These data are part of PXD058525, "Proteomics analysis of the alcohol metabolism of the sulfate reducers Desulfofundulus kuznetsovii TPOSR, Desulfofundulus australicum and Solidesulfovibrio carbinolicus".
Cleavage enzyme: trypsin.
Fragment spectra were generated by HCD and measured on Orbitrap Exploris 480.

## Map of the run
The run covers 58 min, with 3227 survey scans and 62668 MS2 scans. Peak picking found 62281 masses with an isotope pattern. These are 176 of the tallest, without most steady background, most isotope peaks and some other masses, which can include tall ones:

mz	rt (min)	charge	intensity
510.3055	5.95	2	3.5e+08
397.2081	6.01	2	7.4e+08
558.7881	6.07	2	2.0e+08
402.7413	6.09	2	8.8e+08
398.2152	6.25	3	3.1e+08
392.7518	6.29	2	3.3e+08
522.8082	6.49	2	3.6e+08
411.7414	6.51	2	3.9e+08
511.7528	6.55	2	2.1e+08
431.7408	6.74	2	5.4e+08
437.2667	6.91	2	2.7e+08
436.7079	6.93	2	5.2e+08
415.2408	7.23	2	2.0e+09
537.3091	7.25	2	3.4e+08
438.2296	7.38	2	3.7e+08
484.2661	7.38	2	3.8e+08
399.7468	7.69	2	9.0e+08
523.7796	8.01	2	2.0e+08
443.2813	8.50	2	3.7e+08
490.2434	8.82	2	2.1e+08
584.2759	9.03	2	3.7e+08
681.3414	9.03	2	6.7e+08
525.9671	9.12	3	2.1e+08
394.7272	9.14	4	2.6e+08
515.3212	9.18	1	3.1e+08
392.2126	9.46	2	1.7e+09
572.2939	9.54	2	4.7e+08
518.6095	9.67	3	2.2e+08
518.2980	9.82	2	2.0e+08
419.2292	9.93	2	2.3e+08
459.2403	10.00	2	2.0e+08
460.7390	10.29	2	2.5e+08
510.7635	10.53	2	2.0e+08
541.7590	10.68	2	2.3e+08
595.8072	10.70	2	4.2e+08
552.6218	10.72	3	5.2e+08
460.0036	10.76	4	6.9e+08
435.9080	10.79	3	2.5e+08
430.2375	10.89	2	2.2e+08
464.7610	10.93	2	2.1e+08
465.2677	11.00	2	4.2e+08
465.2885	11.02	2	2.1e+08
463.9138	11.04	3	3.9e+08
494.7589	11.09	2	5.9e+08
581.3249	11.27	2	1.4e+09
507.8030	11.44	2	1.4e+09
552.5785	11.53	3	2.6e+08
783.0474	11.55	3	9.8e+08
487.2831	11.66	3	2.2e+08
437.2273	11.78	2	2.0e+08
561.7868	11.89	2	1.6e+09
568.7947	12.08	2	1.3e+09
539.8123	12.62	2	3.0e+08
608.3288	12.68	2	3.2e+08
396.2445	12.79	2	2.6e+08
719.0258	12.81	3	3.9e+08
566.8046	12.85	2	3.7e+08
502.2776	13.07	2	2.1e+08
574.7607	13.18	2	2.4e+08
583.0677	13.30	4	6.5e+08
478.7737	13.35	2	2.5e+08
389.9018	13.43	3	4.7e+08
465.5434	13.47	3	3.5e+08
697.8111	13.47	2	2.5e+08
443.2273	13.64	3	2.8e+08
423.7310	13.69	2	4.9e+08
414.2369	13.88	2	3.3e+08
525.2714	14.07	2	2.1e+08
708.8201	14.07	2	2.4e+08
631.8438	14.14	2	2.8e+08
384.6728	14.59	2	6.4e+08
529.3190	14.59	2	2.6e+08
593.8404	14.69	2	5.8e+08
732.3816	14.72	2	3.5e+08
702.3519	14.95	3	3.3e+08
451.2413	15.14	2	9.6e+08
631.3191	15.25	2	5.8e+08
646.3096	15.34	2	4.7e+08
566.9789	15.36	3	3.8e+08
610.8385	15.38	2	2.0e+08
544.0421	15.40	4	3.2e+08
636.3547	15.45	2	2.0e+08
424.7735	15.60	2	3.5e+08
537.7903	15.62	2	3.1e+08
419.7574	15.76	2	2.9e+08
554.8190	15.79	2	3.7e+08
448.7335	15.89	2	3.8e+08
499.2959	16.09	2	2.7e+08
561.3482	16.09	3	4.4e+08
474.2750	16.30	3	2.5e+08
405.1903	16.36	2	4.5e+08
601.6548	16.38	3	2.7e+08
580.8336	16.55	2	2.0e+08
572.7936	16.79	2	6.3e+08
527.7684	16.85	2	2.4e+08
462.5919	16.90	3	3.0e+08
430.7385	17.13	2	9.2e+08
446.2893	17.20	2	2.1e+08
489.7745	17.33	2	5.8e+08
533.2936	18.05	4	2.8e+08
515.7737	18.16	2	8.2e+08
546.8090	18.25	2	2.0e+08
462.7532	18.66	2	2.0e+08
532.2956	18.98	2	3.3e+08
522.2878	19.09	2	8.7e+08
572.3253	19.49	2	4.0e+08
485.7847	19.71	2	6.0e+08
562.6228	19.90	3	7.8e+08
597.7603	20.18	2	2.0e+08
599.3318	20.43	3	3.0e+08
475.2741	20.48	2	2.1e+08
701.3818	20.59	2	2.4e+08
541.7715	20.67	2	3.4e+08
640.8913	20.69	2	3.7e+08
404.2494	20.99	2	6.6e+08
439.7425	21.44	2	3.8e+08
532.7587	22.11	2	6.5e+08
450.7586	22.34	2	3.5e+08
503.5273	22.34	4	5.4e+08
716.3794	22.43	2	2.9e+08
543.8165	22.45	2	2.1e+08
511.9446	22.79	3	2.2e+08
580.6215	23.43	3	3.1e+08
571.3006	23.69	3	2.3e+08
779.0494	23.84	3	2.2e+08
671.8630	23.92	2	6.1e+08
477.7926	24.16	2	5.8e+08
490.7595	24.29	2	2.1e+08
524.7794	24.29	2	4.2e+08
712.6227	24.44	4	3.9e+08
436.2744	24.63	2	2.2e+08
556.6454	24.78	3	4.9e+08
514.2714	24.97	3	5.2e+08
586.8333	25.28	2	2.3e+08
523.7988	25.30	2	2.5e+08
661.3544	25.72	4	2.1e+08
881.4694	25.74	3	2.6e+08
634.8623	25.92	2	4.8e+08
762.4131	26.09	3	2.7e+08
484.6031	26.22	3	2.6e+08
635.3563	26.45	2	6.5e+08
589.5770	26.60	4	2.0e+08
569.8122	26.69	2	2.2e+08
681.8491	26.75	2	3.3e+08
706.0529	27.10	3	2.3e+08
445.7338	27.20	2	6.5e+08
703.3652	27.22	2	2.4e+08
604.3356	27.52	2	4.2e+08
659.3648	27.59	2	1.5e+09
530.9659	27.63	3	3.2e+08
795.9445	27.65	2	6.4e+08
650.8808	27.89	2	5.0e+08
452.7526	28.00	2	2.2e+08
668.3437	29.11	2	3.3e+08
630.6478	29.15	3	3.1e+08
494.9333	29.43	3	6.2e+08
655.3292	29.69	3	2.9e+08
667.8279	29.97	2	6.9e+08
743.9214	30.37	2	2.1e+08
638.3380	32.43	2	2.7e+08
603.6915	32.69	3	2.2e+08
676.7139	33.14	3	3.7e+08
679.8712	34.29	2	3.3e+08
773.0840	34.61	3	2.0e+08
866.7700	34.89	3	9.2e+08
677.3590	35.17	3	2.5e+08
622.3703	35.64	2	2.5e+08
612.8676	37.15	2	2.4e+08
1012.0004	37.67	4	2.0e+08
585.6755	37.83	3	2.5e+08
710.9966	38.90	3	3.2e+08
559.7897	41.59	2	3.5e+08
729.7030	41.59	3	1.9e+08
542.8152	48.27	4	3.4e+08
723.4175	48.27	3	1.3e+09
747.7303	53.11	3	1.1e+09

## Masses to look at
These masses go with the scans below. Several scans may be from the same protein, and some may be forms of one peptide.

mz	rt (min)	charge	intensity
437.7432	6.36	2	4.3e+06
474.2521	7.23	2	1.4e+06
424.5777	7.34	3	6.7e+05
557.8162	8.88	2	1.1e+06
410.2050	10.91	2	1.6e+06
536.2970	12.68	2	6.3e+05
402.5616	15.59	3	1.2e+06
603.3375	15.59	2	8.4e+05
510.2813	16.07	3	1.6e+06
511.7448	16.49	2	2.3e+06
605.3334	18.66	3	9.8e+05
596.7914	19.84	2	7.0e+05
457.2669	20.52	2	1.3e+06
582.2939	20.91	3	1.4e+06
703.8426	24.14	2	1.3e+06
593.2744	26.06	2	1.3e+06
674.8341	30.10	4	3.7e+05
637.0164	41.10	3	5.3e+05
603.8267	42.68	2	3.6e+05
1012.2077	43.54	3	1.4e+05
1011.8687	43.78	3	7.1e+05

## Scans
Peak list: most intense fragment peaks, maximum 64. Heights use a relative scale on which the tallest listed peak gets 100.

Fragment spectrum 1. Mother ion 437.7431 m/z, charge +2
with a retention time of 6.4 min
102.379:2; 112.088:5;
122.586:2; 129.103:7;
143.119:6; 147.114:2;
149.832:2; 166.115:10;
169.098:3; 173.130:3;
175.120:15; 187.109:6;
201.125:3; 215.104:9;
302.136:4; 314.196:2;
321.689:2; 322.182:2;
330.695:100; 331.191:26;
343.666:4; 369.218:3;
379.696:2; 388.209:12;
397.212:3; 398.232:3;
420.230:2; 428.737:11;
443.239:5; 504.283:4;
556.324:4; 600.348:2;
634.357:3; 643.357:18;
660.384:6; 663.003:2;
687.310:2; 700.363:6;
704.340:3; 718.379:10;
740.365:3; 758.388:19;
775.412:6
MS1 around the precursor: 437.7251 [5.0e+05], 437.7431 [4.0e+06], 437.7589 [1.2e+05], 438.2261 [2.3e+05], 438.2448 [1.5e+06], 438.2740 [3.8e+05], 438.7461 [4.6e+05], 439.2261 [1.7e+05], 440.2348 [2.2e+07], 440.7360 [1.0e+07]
Annotated peaks: 175.120 [y1], 660.384 [y5], 330.695 [y5^2], 775.412 [y6], 388.209 [y6^2], 215.104 [b2], 302.136 [b3], 700.363 [b6], 314.196 [y2-17], 443.239 [y3-17], 556.324 [y4-17], 643.357 [y5-17], 321.689 [y5-18^2], 322.182 [y5-17^2], 758.388 [y6-17], 379.696 [y6-17^2], 397.212 [b4-18], 187.109 [a2], 428.737 [prec-18^2], 173.130 [int(SL-28)], 201.125 [int(SL)], 112.088 [Imm-R-17]
Potential peptides: {"VDSLERR": "55%"}

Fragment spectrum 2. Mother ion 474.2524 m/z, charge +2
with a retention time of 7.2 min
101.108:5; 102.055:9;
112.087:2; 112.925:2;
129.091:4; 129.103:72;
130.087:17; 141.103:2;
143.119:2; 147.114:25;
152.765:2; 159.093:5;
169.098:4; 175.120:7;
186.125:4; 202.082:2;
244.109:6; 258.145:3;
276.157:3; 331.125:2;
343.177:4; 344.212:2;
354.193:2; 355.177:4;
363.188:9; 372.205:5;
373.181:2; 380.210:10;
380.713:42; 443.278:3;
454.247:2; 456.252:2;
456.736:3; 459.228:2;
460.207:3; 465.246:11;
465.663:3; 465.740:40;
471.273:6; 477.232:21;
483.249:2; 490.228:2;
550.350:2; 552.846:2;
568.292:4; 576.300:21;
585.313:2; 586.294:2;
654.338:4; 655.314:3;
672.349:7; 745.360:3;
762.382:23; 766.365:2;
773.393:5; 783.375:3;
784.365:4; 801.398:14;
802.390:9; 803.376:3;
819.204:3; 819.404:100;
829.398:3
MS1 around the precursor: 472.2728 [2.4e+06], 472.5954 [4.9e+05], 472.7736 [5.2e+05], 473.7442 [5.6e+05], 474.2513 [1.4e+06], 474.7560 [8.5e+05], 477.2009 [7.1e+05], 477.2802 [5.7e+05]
Annotated peaks: 147.114 [y1], 276.157 [y2], 363.188 [y3], 477.232 [y4], 576.300 [y5], 762.382 [y6], 819.404 [y7], 186.125 [b2], 372.205 [b3], 471.273 [b4], 585.313 [b5], 672.349 [b6], 801.398 [b7], 129.103 [y1-18], 130.087 [y1-17], 258.145 [y2-18], 459.228 [y4-18], 460.207 [y4-17], 745.360 [y6-17], 373.181 [y6-17^2], 169.098 [b2-17], 354.193 [b3-18], 355.177 [b3-17], 454.247 [b4-17], 568.292 [b5-17], 654.338 [b6-18], 655.314 [b6-17], 783.375 [b7-18], 784.365 [b7-17], 101.108 [a1], 344.212 [a3], 443.278 [a4], 773.393 [a7], 465.246 [prec-18^2], 465.740 [prec-17^2], 202.082 [int(NS)], 244.109 [int(GW)], 331.125 [int(NSE)], 343.177 [int(GWV)], 102.055 [Imm-E], 159.093 [Imm-W]
Potential peptides: {"KGWVNSEK": "99%"}

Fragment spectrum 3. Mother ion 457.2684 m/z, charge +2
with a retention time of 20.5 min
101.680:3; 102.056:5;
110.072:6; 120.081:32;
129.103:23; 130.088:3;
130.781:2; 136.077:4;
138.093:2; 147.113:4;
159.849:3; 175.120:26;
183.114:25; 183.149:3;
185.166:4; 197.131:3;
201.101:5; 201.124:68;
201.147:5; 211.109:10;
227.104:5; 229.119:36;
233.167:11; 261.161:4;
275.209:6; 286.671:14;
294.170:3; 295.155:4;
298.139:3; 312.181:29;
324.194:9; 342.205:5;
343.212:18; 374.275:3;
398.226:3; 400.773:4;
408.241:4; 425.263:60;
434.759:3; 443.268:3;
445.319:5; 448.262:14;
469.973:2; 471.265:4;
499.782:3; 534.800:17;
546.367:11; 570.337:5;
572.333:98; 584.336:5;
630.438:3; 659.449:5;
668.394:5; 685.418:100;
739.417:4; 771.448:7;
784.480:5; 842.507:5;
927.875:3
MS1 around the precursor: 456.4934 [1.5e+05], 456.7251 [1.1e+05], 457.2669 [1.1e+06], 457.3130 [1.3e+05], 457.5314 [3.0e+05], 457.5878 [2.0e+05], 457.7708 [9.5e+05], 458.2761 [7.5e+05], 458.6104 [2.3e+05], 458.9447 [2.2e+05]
Annotated peaks: 175.120 [y1], 312.181 [y2], 425.263 [y3], 572.333 [y4], 286.671 [y4^2], 685.418 [y5], 343.212 [y5^2], 784.480 [y6], 229.119 [b2], 342.205 [b3], 739.417 [b6], 294.170 [y2-18], 295.155 [y2-17], 408.241 [y3-17], 668.394 [y5-17], 211.109 [b2-18], 324.194 [b3-18], 471.265 [b4-18], 102.056 [a1], 201.124 [a2], 448.262 [prec-18^2], 233.167 [int(LF-28)], 261.161 [int(LF)], 110.072 [Imm-H], 120.081 [Imm-F]
Potential peptides: {"EVLFLHR": "99%"}

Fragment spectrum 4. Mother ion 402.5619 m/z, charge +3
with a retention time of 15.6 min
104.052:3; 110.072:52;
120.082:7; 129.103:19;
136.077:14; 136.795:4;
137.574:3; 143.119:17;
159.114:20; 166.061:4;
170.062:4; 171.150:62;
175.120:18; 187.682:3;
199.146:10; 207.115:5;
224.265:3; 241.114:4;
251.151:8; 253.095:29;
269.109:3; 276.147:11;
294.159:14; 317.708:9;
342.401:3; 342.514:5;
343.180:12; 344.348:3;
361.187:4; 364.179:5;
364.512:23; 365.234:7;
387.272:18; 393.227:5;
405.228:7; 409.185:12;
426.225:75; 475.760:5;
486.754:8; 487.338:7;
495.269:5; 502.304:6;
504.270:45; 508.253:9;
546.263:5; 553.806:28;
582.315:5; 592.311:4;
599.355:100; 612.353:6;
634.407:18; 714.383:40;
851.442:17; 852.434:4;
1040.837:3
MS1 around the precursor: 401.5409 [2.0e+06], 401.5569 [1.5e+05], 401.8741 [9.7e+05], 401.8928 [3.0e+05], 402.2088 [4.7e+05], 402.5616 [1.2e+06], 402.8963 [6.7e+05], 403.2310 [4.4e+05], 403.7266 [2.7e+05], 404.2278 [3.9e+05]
Annotated peaks: 175.120 [y1], 387.272 [y3], 502.304 [y4], 599.355 [y5], 714.383 [y6], 851.442 [y7], 426.225 [y7^2], 475.760 [y8^2], 504.270 [y9^2], 553.806 [y10^2], 199.146 [b2], 495.269 [y9-18^2], 171.150 [a2], 253.095 [int(HD)], 294.159 [int(GVH)], 393.227 [int(VGVH)], 409.185 [int(GVHD)], 110.072 [Imm-H]
Potential peptides: {"VVGVHDPDLVR": "99%"}

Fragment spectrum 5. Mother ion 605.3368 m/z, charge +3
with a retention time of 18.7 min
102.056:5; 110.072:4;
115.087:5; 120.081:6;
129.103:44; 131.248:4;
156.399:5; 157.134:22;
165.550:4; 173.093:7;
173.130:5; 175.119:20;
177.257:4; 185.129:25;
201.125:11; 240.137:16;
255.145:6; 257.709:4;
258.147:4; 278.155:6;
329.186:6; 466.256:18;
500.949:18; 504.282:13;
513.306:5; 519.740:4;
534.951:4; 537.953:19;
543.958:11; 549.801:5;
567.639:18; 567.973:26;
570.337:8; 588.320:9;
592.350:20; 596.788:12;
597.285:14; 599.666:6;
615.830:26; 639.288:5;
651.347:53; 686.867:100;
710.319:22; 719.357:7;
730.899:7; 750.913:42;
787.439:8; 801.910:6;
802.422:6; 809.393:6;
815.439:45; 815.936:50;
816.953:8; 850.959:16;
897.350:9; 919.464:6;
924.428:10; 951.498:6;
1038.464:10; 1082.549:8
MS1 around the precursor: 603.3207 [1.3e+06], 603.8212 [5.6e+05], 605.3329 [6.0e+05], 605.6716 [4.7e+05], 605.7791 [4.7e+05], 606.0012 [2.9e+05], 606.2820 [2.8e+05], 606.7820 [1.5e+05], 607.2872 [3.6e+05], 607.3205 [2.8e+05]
Annotated peaks: 175.119 [y1], 504.282 [y4], 466.256 [y8^2], 615.830 [y11^2], 651.347 [y12^2], 686.867 [y13^2], 750.913 [y14^2], 500.949 [y14^3], 815.439 [y15^2], 543.958 [y15^3], 850.959 [y16^2], 567.639 [y16^3], 185.129 [b2], 513.306 [b5], 157.134 [a2], 599.666 [prec-17^3], 173.130 [int(SL-28)], 201.125 [int(SL)], 240.137 [int(EK-18)], 258.147 [int(EK)], 329.186 [int(AEK)], 102.056 [Imm-E], 567.973 [y16^3 isotope], 815.936 [y15^2 isotope]
Potential peptides: {"LAEKAAGLEGRVDSLER": "99%"}
Another precursor seems to contribute: ATNDVATEMMK, charge 2, m/z 605.78; its peaks: 173.093 [b2], 278.155 [y2], 639.288 [y5], 809.393 [y7], 924.428 [y8], 1038.464 [y9]

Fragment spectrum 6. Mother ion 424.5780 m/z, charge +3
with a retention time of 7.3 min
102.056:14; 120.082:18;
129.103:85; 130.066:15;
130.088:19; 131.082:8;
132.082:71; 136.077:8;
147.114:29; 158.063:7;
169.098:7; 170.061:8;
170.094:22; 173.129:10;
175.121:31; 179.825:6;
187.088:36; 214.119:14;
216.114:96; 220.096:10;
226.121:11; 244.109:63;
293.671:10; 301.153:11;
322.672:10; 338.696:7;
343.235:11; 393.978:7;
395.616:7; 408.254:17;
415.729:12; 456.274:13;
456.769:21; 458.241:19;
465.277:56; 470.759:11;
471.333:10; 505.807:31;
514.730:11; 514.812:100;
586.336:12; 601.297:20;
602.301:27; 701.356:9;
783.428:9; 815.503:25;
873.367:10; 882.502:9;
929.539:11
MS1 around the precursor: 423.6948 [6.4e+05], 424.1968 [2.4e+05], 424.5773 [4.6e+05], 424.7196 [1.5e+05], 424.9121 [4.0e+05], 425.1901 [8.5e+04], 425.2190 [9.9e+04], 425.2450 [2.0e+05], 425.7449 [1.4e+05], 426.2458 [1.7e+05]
Annotated peaks: 147.114 [y1], 343.235 [y3], 471.333 [y4], 815.503 [y7], 408.254 [y7^2], 929.539 [y8], 465.277 [y8^2], 514.812 [y9^2], 244.109 [b2], 129.103 [y1-18], 130.088 [y1-17], 456.274 [y8-18^2], 456.769 [y8-17^2], 505.807 [y9-18^2], 216.114 [a2], 214.119 [int(VN)], 301.153 [int(VNS)], 102.056 [Imm-E]
Potential peptides: {"GWVNSEKKPVK": "99%"}

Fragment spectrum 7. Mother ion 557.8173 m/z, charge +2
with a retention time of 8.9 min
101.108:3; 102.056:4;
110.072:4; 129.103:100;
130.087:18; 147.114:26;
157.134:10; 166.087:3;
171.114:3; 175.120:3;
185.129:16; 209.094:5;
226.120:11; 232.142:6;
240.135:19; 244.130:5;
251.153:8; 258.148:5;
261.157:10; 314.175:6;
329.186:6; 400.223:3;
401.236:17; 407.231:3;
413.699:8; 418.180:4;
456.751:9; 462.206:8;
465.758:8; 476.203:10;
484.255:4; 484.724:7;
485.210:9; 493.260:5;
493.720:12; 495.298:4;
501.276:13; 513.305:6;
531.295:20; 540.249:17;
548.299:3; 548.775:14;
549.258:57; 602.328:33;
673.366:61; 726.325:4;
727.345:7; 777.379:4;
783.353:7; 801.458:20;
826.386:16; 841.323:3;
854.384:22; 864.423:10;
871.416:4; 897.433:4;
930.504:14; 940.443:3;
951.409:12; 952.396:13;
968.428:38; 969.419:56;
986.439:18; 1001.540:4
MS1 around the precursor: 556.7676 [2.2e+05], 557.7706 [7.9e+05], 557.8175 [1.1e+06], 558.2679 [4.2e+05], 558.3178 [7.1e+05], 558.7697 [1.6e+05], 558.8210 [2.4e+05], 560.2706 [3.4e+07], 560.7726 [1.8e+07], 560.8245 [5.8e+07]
Relative to scan 5, the neutral mass is about 699.37 Da lighter. Recurring here: scan 5's b2, b5 and y1. Shifted by that mass, divided by the ion's charge: scan 5's y14^2 to 401.236 (y8^2 here), y15^2 to 465.758 (y9^2 here), y16^2 to 501.276 (y10^2 here).
Annotated peaks: 175.120 [y1], 232.142 [y2], 531.295 [y5], 602.328 [y6], 673.366 [y7], 801.458 [y8], 401.236 [y8^2], 930.504 [y9], 465.758 [y9^2], 1001.540 [y10], 501.276 [y10^2], 185.129 [b2], 314.175 [b3], 513.305 [b5], 456.751 [y9-18^2], 495.298 [b5-18], 157.134 [a2], 329.186 [int(AEK)], 400.223 [int(AEKA)], 101.108 [Imm-K], 102.056 [Imm-E]
Potential peptides: {"LAEKAAGLEGR": "99%"}

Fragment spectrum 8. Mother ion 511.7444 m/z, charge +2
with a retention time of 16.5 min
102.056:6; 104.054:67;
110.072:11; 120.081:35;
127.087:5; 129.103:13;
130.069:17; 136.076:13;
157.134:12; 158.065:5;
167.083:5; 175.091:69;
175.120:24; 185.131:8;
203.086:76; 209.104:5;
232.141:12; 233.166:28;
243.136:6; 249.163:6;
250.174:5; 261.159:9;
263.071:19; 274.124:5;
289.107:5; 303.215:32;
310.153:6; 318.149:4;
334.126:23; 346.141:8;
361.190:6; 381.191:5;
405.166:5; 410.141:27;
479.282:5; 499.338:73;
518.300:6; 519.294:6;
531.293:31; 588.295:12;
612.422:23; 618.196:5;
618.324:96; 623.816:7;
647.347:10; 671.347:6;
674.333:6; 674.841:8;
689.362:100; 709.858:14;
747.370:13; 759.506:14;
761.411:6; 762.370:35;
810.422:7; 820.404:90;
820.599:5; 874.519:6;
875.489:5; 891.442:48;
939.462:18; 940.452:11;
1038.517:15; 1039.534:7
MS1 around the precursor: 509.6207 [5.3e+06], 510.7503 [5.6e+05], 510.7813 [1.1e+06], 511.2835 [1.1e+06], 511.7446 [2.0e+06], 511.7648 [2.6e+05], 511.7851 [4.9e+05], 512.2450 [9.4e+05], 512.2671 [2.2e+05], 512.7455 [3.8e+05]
Annotated peaks: 175.120 [y1], 232.141 [y2], 531.293 [y5], 618.324 [y6], 689.362 [y7], 820.404 [y8], 891.442 [y9], 203.086 [b2], 334.126 [b3], 405.166 [b4], 671.347 [y7-18], 175.091 [a2], 243.136 [int(LE)], 274.124 [int(AMA)], 102.056 [Imm-E], 104.054 [Imm-M]
Potential peptides: {"MAMASGLEGR": "99%"}
Another precursor seems to contribute: M(ox)DFLPVKR, charge 2, m/z 511.28; its peaks: 263.071 [b2], 303.215 [y2], 410.141 [b3], 499.338 [y4], 612.422 [y5], 874.519 [y7]

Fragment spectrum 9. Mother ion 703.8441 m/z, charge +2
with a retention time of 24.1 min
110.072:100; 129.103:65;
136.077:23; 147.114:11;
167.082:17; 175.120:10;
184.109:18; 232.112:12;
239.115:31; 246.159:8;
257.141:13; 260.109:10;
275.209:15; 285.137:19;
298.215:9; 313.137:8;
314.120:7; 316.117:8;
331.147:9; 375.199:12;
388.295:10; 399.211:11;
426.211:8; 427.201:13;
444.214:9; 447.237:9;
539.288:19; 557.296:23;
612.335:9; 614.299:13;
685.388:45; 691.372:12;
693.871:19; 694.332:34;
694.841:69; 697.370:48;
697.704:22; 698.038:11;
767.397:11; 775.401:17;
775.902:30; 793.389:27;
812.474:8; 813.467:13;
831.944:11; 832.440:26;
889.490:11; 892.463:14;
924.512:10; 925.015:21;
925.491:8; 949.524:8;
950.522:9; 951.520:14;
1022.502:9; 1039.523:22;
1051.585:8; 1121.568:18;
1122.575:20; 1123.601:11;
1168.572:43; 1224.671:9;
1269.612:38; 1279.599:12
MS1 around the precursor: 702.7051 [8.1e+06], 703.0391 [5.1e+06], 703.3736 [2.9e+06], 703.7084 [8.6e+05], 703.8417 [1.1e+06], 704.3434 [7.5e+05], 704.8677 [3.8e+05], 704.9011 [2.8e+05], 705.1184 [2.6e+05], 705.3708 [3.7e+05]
Annotated peaks: 175.120 [y1], 246.159 [y2], 375.199 [y3], 694.332 [y6], 793.389 [y7], 892.463 [y8], 1039.523 [y9], 1168.572 [y10], 1269.612 [y11], 239.115 [b2], 614.299 [b5], 1022.502 [y9-17], 694.841 [prec-18^2], 316.117 [int(DEA)], 110.072 [Imm-H]
Potential peptides: {"HTEFVVGFDEAR": "99%"}

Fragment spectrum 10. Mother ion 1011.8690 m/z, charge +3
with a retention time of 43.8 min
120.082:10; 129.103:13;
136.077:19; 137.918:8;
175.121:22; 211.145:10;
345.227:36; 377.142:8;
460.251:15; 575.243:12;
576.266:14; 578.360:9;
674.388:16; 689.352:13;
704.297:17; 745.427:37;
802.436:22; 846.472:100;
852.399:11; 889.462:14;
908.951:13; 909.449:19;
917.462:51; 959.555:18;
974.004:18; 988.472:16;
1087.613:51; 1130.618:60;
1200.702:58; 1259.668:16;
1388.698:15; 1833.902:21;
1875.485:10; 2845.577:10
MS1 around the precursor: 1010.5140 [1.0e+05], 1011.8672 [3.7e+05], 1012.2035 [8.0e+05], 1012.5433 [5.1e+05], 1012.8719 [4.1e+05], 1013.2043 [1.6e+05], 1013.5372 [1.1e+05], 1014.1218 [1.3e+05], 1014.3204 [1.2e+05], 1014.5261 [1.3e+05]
Annotated peaks: 175.121 [y1], 345.227 [y3], 460.251 [y4], 674.388 [y6], 745.427 [y7], 846.472 [y8], 959.555 [y9], 1130.618 [y11], 1259.668 [y12], 1388.698 [y13], 1833.902 [y17], 917.462 [y17^2], 974.004 [y18^2], 576.266 [b5], 689.352 [b6], 802.436 [b7], 889.462 [b8], 1087.613 [b10], 1200.702 [b11], 908.951 [y17-17^2], 211.145 [int(IP)], 704.297 [int(PAYNEE)], 136.077 [Imm-Y], 909.449 [y17-17^2 isotope]
Potential peptides: {"MKNAMLLSVVIPAYNEEGNITATIDGIR": "99%"}

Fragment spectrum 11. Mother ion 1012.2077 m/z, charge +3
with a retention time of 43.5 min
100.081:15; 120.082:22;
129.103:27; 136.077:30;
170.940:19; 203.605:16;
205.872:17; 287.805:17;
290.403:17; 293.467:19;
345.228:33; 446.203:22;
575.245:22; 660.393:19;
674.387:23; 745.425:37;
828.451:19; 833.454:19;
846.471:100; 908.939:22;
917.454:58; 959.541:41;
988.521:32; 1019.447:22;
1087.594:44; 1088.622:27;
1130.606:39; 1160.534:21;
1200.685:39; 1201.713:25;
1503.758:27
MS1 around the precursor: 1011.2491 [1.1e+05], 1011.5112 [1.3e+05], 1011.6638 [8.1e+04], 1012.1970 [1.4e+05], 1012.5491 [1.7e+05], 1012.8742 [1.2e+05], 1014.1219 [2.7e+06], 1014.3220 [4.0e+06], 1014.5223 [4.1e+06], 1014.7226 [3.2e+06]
Annotated peaks: 345.228 [y3], 674.387 [y6], 745.425 [y7], 846.471 [y8], 959.541 [y9], 1130.606 [y11], 917.454 [y17^2], 988.521 [b9], 1087.594 [b10], 1200.685 [b11], 828.451 [y8-18], 908.939 [y17-17^2], 446.203 [int(PAYN)], 575.245 [int(PAYNE)], 136.077 [Imm-Y]
Potential peptides: {"MKNAMLLSVVIPAYNEEGNITATIDGIR as its M+1 isotope": "90%"}

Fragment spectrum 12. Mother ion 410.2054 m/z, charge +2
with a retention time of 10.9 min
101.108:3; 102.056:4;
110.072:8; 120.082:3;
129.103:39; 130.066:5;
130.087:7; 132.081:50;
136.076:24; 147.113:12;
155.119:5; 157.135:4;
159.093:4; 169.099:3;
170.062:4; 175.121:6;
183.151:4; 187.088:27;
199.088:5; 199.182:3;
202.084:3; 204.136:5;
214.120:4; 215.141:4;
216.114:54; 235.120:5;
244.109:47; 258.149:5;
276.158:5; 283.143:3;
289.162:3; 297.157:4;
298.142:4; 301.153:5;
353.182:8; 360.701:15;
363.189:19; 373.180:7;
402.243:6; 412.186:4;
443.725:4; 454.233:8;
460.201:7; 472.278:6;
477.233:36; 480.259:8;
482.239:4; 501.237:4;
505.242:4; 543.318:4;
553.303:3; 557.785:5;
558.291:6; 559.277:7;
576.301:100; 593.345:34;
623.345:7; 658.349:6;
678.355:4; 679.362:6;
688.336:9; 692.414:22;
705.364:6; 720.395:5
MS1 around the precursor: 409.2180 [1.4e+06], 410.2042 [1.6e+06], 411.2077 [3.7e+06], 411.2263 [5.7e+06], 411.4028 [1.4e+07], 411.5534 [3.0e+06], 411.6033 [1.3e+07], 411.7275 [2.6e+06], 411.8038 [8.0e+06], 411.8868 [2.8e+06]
Compared with scan 2, this peptide measures about 128.09 Da lighter. Shared peaks include scan 2's y1, y2, y3, y4 and y5. Shifted by that mass: scan 2's b3 to 244.109 (b2 here).
Annotated peaks: 147.113 [y1], 276.158 [y2], 363.189 [y3], 477.233 [y4], 576.301 [y5], 244.109 [b2], 129.103 [y1-18], 130.087 [y1-17], 258.149 [y2-18], 460.201 [y4-17], 558.291 [y5-18], 559.277 [y5-17], 373.180 [y6-17^2], 216.114 [a2], 202.084 [int(NS)], 214.120 [int(VN)], 283.143 [int(VNS-18)], 301.153 [int(VNS)], 101.108 [Imm-K], 102.056 [Imm-E], 159.093 [Imm-W]
Potential peptides: {"GWVNSEK": "95%"}

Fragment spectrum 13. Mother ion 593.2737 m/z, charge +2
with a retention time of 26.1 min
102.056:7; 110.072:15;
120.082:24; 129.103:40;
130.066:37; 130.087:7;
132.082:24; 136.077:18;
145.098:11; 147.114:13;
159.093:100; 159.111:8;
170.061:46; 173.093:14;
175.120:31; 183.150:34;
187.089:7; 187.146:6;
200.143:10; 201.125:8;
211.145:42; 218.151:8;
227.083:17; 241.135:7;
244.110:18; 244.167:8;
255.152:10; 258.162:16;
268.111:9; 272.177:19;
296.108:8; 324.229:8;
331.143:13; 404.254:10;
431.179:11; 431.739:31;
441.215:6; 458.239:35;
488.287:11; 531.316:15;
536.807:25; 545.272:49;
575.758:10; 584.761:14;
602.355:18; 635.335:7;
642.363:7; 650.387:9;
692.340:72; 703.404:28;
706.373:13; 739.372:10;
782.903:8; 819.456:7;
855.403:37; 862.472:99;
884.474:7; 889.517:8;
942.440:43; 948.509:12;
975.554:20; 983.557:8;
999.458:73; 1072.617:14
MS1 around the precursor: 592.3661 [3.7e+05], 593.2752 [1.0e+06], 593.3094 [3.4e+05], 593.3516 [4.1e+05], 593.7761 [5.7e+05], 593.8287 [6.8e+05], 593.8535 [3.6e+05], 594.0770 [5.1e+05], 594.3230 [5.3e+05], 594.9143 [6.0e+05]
Annotated peaks: 175.120 [y1], 458.239 [y4], 545.272 [y5], 692.340 [y6], 855.403 [y7], 942.440 [y8], 999.458 [y9], 244.110 [b2], 331.143 [b3], 441.215 [y4-17], 584.761 [prec-17^2], 120.082 [Imm-F], 136.077 [Imm-Y], 159.093 [Imm-W]
Potential peptides: {"WGSYFSPADR": "99%"}

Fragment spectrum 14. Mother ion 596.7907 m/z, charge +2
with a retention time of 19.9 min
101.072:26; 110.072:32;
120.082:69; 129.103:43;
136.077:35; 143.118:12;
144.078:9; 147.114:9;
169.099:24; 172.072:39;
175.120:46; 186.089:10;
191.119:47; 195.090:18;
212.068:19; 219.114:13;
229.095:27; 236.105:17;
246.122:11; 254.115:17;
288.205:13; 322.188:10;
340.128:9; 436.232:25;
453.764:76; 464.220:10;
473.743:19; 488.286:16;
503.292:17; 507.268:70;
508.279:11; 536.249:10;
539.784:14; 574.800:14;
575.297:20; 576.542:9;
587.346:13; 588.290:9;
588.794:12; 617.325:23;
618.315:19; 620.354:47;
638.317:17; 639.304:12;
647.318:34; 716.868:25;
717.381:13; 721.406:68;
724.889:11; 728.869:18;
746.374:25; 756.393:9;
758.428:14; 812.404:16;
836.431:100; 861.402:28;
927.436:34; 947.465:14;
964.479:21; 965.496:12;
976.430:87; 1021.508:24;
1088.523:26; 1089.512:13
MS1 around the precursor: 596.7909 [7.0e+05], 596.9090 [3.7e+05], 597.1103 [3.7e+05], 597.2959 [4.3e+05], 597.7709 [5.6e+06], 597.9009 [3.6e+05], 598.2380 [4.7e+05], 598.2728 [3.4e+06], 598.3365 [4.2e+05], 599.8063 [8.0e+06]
Annotated peaks: 175.120 [y1], 322.188 [y2], 436.232 [y3], 507.268 [y4], 620.354 [y5], 721.406 [y6], 836.431 [y7], 964.479 [y8], 1021.508 [y9], 172.072 [b2], 229.095 [b3], 947.465 [y8-17], 473.743 [y8-18^2], 212.068 [b3-17], 340.128 [b4-17], 144.078 [a2], 101.072 [Imm-Q], 120.082 [Imm-F]
Potential peptides: {"NGGQDTLANFR": "99%"}
Another precursor seems to contribute: AFDDEELAER, charge 2, m/z 597.77; its peaks: 219.114 [b2], 488.286 [y4], 617.325 [y5], 746.374 [y6], 861.402 [y7], 976.430 [y8]

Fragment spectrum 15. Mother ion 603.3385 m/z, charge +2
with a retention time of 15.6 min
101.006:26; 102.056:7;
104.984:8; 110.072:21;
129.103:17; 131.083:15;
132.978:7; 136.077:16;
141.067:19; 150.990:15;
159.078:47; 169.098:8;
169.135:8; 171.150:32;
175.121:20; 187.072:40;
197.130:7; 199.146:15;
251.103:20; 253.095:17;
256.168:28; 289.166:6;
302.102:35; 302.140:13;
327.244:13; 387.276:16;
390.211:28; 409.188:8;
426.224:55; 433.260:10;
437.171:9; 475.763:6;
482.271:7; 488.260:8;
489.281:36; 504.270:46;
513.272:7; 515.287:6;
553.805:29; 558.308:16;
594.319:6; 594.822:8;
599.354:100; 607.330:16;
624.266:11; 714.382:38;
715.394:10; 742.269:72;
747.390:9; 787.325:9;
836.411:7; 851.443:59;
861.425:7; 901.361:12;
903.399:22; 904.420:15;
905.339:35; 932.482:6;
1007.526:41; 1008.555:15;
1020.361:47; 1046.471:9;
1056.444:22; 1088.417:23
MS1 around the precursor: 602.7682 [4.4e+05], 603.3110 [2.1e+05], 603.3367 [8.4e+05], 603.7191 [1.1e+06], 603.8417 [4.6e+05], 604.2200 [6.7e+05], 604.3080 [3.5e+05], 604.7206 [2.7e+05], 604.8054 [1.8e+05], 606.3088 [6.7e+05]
Same neutral mass as scan 4, in a different charge state and at about the same time. Recurring here: scan 4's y3, y5, y6, y7, y7^2, y8^2, y9^2 and y10^2.
Annotated peaks: 175.121 [y1], 387.276 [y3], 599.354 [y5], 714.382 [y6], 851.443 [y7], 426.224 [y7^2], 475.763 [y8^2], 1007.526 [y9], 504.270 [y9^2], 553.805 [y10^2], 199.146 [b2], 256.168 [b3], 607.330 [b6], 932.482 [b9], 171.150 [a2], 594.822 [prec-17^2], 253.095 [int(HD)], 409.188 [int(GVHD)], 110.072 [Imm-H]
Potential peptides: {"VVGVHDPDLVR": "99%"}

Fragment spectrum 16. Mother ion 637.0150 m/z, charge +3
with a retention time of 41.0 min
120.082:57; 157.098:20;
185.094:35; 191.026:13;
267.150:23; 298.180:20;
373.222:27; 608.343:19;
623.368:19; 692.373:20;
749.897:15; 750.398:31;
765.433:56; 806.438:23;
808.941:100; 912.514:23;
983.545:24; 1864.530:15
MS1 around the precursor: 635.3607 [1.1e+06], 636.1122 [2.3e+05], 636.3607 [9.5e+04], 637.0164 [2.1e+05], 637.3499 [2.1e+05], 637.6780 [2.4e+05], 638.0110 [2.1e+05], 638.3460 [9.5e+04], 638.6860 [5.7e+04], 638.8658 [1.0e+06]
Annotated peaks: 373.222 [y3], 623.368 [y5], 765.433 [y7], 912.514 [y8], 983.545 [y9], 692.373 [y13^2], 749.897 [y14^2], 806.438 [y15^2], 185.094 [b2], 298.180 [b3], 157.098 [a2], 120.082 [Imm-F]
Potential peptides: {"SPLLDSELAAFAAHLPTR": "99%"}

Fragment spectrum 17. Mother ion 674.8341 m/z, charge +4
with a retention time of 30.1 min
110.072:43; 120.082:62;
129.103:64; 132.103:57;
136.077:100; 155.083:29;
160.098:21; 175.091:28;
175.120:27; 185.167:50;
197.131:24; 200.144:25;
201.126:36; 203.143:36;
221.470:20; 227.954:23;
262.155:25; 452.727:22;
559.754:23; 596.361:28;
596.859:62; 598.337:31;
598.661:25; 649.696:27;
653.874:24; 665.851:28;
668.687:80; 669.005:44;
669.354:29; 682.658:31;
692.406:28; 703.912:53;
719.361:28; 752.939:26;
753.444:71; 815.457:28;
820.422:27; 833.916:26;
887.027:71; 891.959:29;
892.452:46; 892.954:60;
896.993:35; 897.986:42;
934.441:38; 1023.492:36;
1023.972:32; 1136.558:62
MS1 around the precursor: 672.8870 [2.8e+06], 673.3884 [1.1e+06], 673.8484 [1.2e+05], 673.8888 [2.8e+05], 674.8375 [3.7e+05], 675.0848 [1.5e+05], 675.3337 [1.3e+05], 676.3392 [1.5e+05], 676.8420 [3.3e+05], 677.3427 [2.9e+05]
Annotated peaks: no assignments
Potential peptides: unknown

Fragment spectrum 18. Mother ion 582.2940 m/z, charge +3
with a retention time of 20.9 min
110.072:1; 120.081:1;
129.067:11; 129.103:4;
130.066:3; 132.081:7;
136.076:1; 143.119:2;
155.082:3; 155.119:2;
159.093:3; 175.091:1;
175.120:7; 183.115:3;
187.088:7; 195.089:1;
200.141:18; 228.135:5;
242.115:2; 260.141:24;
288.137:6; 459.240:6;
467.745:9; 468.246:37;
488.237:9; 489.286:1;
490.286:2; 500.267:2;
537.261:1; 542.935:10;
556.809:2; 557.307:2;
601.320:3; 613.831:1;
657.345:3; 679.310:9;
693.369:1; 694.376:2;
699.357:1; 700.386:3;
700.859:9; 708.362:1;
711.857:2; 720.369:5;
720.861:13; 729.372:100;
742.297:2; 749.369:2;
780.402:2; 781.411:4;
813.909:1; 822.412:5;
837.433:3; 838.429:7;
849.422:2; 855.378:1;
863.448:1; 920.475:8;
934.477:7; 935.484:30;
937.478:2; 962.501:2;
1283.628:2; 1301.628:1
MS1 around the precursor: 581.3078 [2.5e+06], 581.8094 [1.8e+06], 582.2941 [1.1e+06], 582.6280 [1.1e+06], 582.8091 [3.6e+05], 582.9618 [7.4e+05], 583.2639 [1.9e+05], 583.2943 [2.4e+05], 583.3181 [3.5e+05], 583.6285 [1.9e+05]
Annotated peaks: 175.120 [y1], 260.141 [y4^2], 749.369 [y6], 500.267 [y8^2], 556.809 [y9^2], 613.831 [y10^2], 657.345 [y11^2], 700.859 [y12^2], 729.372 [y13^2], 822.412 [y14^2], 288.137 [b2], 679.310 [b12^2], 720.369 [y13-18^2], 720.861 [y13-17^2], 813.909 [y14-17^2], 200.141 [int(NL-28)], 228.135 [int(NL)], 110.072 [Imm-H], 159.093 [Imm-W], 557.307 [y9^2 isotope]
Potential peptides: {"TWGSSNLHLTEMGRR": "99%"}

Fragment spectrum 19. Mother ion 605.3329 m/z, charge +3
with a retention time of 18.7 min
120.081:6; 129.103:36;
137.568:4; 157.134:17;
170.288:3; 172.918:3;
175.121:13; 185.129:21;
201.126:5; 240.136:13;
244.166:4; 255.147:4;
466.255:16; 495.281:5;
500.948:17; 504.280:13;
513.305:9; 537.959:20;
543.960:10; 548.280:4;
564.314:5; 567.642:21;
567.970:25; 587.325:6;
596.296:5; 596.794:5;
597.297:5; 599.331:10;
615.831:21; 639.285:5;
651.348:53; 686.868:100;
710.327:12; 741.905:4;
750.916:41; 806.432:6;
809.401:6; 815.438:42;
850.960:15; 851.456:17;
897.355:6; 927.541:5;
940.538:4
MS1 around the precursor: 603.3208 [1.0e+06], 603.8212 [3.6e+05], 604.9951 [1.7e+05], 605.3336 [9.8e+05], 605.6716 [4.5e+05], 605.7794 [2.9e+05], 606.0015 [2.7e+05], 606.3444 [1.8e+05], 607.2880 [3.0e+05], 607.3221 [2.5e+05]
Same precursor as scan 5 and at about the same time. Recurring here: scan 5's y12^2, y13^2, y14^2, y14^3, y15^2, y15^3, y16^2 and y16^3.
Annotated peaks: 175.121 [y1], 504.280 [y4], 466.255 [y8^2], 587.325 [y10^2], 615.831 [y11^2], 651.348 [y12^2], 686.868 [y13^2], 750.916 [y14^2], 500.948 [y14^3], 815.438 [y15^2], 543.960 [y15^3], 850.960 [y16^2], 567.642 [y16^3], 185.129 [b2], 513.305 [b5], 741.905 [y14-18^2], 806.432 [y15-18^2], 157.134 [a2], 599.331 [prec-18^3], 201.126 [int(SL)], 851.456 [y16^2 isotope]
Potential peptides: {"LAEKAAGLEGRVDSLER": "99%"}

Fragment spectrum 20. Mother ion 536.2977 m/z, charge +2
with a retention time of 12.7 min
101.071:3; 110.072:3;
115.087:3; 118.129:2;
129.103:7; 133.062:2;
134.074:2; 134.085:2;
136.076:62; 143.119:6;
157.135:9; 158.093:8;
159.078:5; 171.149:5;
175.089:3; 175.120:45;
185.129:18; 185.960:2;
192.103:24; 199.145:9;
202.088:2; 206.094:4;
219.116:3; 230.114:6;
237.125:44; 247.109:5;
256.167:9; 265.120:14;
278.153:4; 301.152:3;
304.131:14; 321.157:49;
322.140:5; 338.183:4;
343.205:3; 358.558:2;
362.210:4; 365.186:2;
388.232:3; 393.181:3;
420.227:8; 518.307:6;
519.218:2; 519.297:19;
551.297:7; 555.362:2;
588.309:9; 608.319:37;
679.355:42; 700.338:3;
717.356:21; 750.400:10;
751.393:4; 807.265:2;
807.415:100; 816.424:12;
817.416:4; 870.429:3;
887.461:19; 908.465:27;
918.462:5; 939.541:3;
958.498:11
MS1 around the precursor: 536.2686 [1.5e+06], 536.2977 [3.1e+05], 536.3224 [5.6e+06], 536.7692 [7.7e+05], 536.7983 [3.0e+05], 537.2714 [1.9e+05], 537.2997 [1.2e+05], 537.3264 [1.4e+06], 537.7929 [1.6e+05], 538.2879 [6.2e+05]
Annotated peaks: 133.062 [y1], 588.309 [y5], 717.356 [y6], 816.424 [y7], 887.461 [y8], 958.498 [y9], 185.129 [b2], 256.167 [b3], 870.429 [y8-17], 157.135 [a2]
Potential peptides: {"LAAVEARVEN": "99%"}
Another precursor seems to contribute: YTGAAGYNVR, charge 2, m/z 536.27; its peaks: 175.120 [y1], 265.120 [b2], 322.140 [b3], 388.232 [y3], 393.181 [b4], 551.297 [y4], 608.319 [y5], 679.355 [y6], 807.415 [y8], 908.465 [y9]

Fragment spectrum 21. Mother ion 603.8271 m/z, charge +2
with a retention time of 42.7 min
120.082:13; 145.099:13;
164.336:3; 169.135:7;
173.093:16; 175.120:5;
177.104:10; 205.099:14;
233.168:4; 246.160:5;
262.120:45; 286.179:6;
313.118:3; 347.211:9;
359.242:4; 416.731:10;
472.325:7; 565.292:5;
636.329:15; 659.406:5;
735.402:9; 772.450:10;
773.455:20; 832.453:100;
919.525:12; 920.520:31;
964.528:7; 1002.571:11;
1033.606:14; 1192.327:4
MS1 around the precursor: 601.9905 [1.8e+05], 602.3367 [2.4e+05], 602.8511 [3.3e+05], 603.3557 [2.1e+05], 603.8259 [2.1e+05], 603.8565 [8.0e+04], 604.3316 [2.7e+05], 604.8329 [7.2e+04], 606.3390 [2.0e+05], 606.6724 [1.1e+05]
Annotated peaks: 175.120 [y1], 565.292 [y4], 636.329 [y5], 735.402 [y6], 832.453 [y7], 416.731 [y7^2], 1002.571 [y9], 205.099 [b2], 262.120 [b3], 177.104 [a2], 120.082 [Imm-F]
Potential peptides: {"GFGLPVAGWFR": "99%"}
Another precursor seems to contribute: TAIFNWLLAR, charge 2, m/z 602.85; its peaks: 173.093 [b2], 246.160 [y2], 286.179 [b3], 359.242 [y3], 472.325 [y4], 772.450 [y6], 919.525 [y7]

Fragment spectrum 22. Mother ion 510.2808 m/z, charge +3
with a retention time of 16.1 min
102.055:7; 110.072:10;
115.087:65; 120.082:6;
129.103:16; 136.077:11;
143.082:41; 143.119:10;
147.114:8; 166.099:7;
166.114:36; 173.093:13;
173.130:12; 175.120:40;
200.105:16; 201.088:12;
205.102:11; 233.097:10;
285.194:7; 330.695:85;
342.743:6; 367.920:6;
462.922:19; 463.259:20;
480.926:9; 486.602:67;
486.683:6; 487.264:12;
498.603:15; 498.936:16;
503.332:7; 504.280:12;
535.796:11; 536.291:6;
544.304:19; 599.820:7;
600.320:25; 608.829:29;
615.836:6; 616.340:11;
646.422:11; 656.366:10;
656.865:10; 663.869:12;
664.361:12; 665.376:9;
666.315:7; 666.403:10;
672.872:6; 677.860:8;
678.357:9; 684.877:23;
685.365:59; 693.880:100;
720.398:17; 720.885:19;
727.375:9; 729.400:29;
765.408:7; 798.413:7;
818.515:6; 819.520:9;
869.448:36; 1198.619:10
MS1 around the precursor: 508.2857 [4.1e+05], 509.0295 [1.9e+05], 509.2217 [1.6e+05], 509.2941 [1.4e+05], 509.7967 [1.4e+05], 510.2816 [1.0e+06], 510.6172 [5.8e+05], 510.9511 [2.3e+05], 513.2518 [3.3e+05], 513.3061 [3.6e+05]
Annotated peaks: 175.120 [y1], 166.114 [y2^2], 330.695 [y5^2], 544.304 [y9^2], 608.829 [y10^2], 665.376 [y11^2], 693.880 [y12^2], 462.922 [y12^3], 729.400 [y13^2], 486.602 [y13^3], 143.082 [b2], 200.105 [b3], 869.448 [b9], 1198.619 [b12], 677.860 [b13^2], 535.796 [y9-17^2], 599.820 [y10-18^2], 600.320 [y10-17^2], 656.366 [y11-18^2], 656.865 [y11-17^2], 684.877 [y12-18^2], 685.365 [y12-17^2], 720.398 [y13-18^2], 720.885 [y13-17^2], 115.087 [a2], 504.280 [prec-18^3], 102.055 [Imm-E], 463.259 [y12^3 isotope], 678.357 [b13^2 isotope]
Potential peptides: {"AAGLEGRVDSLERR": "99%"}

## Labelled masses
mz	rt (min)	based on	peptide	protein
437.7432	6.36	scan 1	VDSLERR (uncertain)	Cell wall biosynthesis glycosyltransferase (A0A4P6HPG5), if the peptide is right
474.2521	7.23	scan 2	KGWVNSEK	rnhA
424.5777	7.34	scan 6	GWVNSEKKPVK	rnhA
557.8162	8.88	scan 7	LAEKAAGLEGR	Cell wall biosynthesis glycosyltransferase (A0A4P6HPG5)
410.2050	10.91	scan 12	GWVNSEK	rnhA
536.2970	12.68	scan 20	LAAVEARVEN	Cell wall biosynthesis glycosyltransferase (A0A4P6HPG5)
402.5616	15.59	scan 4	VVGVHDPDLVR	corA
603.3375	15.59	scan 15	VVGVHDPDLVR	corA
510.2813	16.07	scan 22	AAGLEGRVDSLERR	Cell wall biosynthesis glycosyltransferase (A0A4P6HPG5)
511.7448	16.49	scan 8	MAMASGLEGR	asnB
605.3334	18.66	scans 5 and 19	LAEKAAGLEGRVDSLER	Cell wall biosynthesis glycosyltransferase (A0A4P6HPG5)
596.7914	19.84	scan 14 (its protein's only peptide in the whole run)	NGGQDTLANFR	trbG (rests on one peptide)
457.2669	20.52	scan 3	EVLFLHR	corA
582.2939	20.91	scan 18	TWGSSNLHLTEMGRR	Cell wall biosynthesis glycosyltransferase (A0A4P6HPG5)
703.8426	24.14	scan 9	HTEFVVGFDEAR	asnB
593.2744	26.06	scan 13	WGSYFSPADR	asnB
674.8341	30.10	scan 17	not assigned	-
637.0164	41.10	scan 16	SPLLDSELAAFAAHLPTR	asnB
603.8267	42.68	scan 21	GFGLPVAGWFR	asnB
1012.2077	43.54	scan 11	MKNAMLLSVVIPAYNEEGNITATIDGIR as its M+1 isotope	Cell wall biosynthesis glycosyltransferase (A0A4P6HPG5)
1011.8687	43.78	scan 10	MKNAMLLSVVIPAYNEEGNITATIDGIR	Cell wall biosynthesis glycosyltransferase (A0A4P6HPG5)

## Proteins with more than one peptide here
- Scans 2, 6 and 12: 3 peptides of Ribonuclease H (rnhA, A0A4P6HMN7, Solidesulfovibrio carbinolicus). These scans cover residues 96-107 of its 162 residues.
- Scans 3, 4 and 15: 2 peptides of Magnesium transport protein CorA (corA, A0A4P6HY83, Solidesulfovibrio carbinolicus). These scans cover residues 70-80 and 223-229 of its 366 residues.
- Scans 5, 7, 10, 11, 18, 19, 20 and 22: 6 peptides of Cell wall biosynthesis glycosyltransferase (C3Y92_18885, A0A4P6HPG5, Solidesulfovibrio carbinolicus). These scans cover residues 1-28, 211-225 and 255-282 of its 282 residues. Scan 1 may belong here too.
- Scans 8, 9, 13, 16 and 21: 5 peptides of asparagine synthase (glutamine-hydrolyzing) (asnB, A0A4P6HG57, Solidesulfovibrio carbinolicus). These scans cover residues 317-328, 442-451, 508-535 and 566-576 of its 634 residues.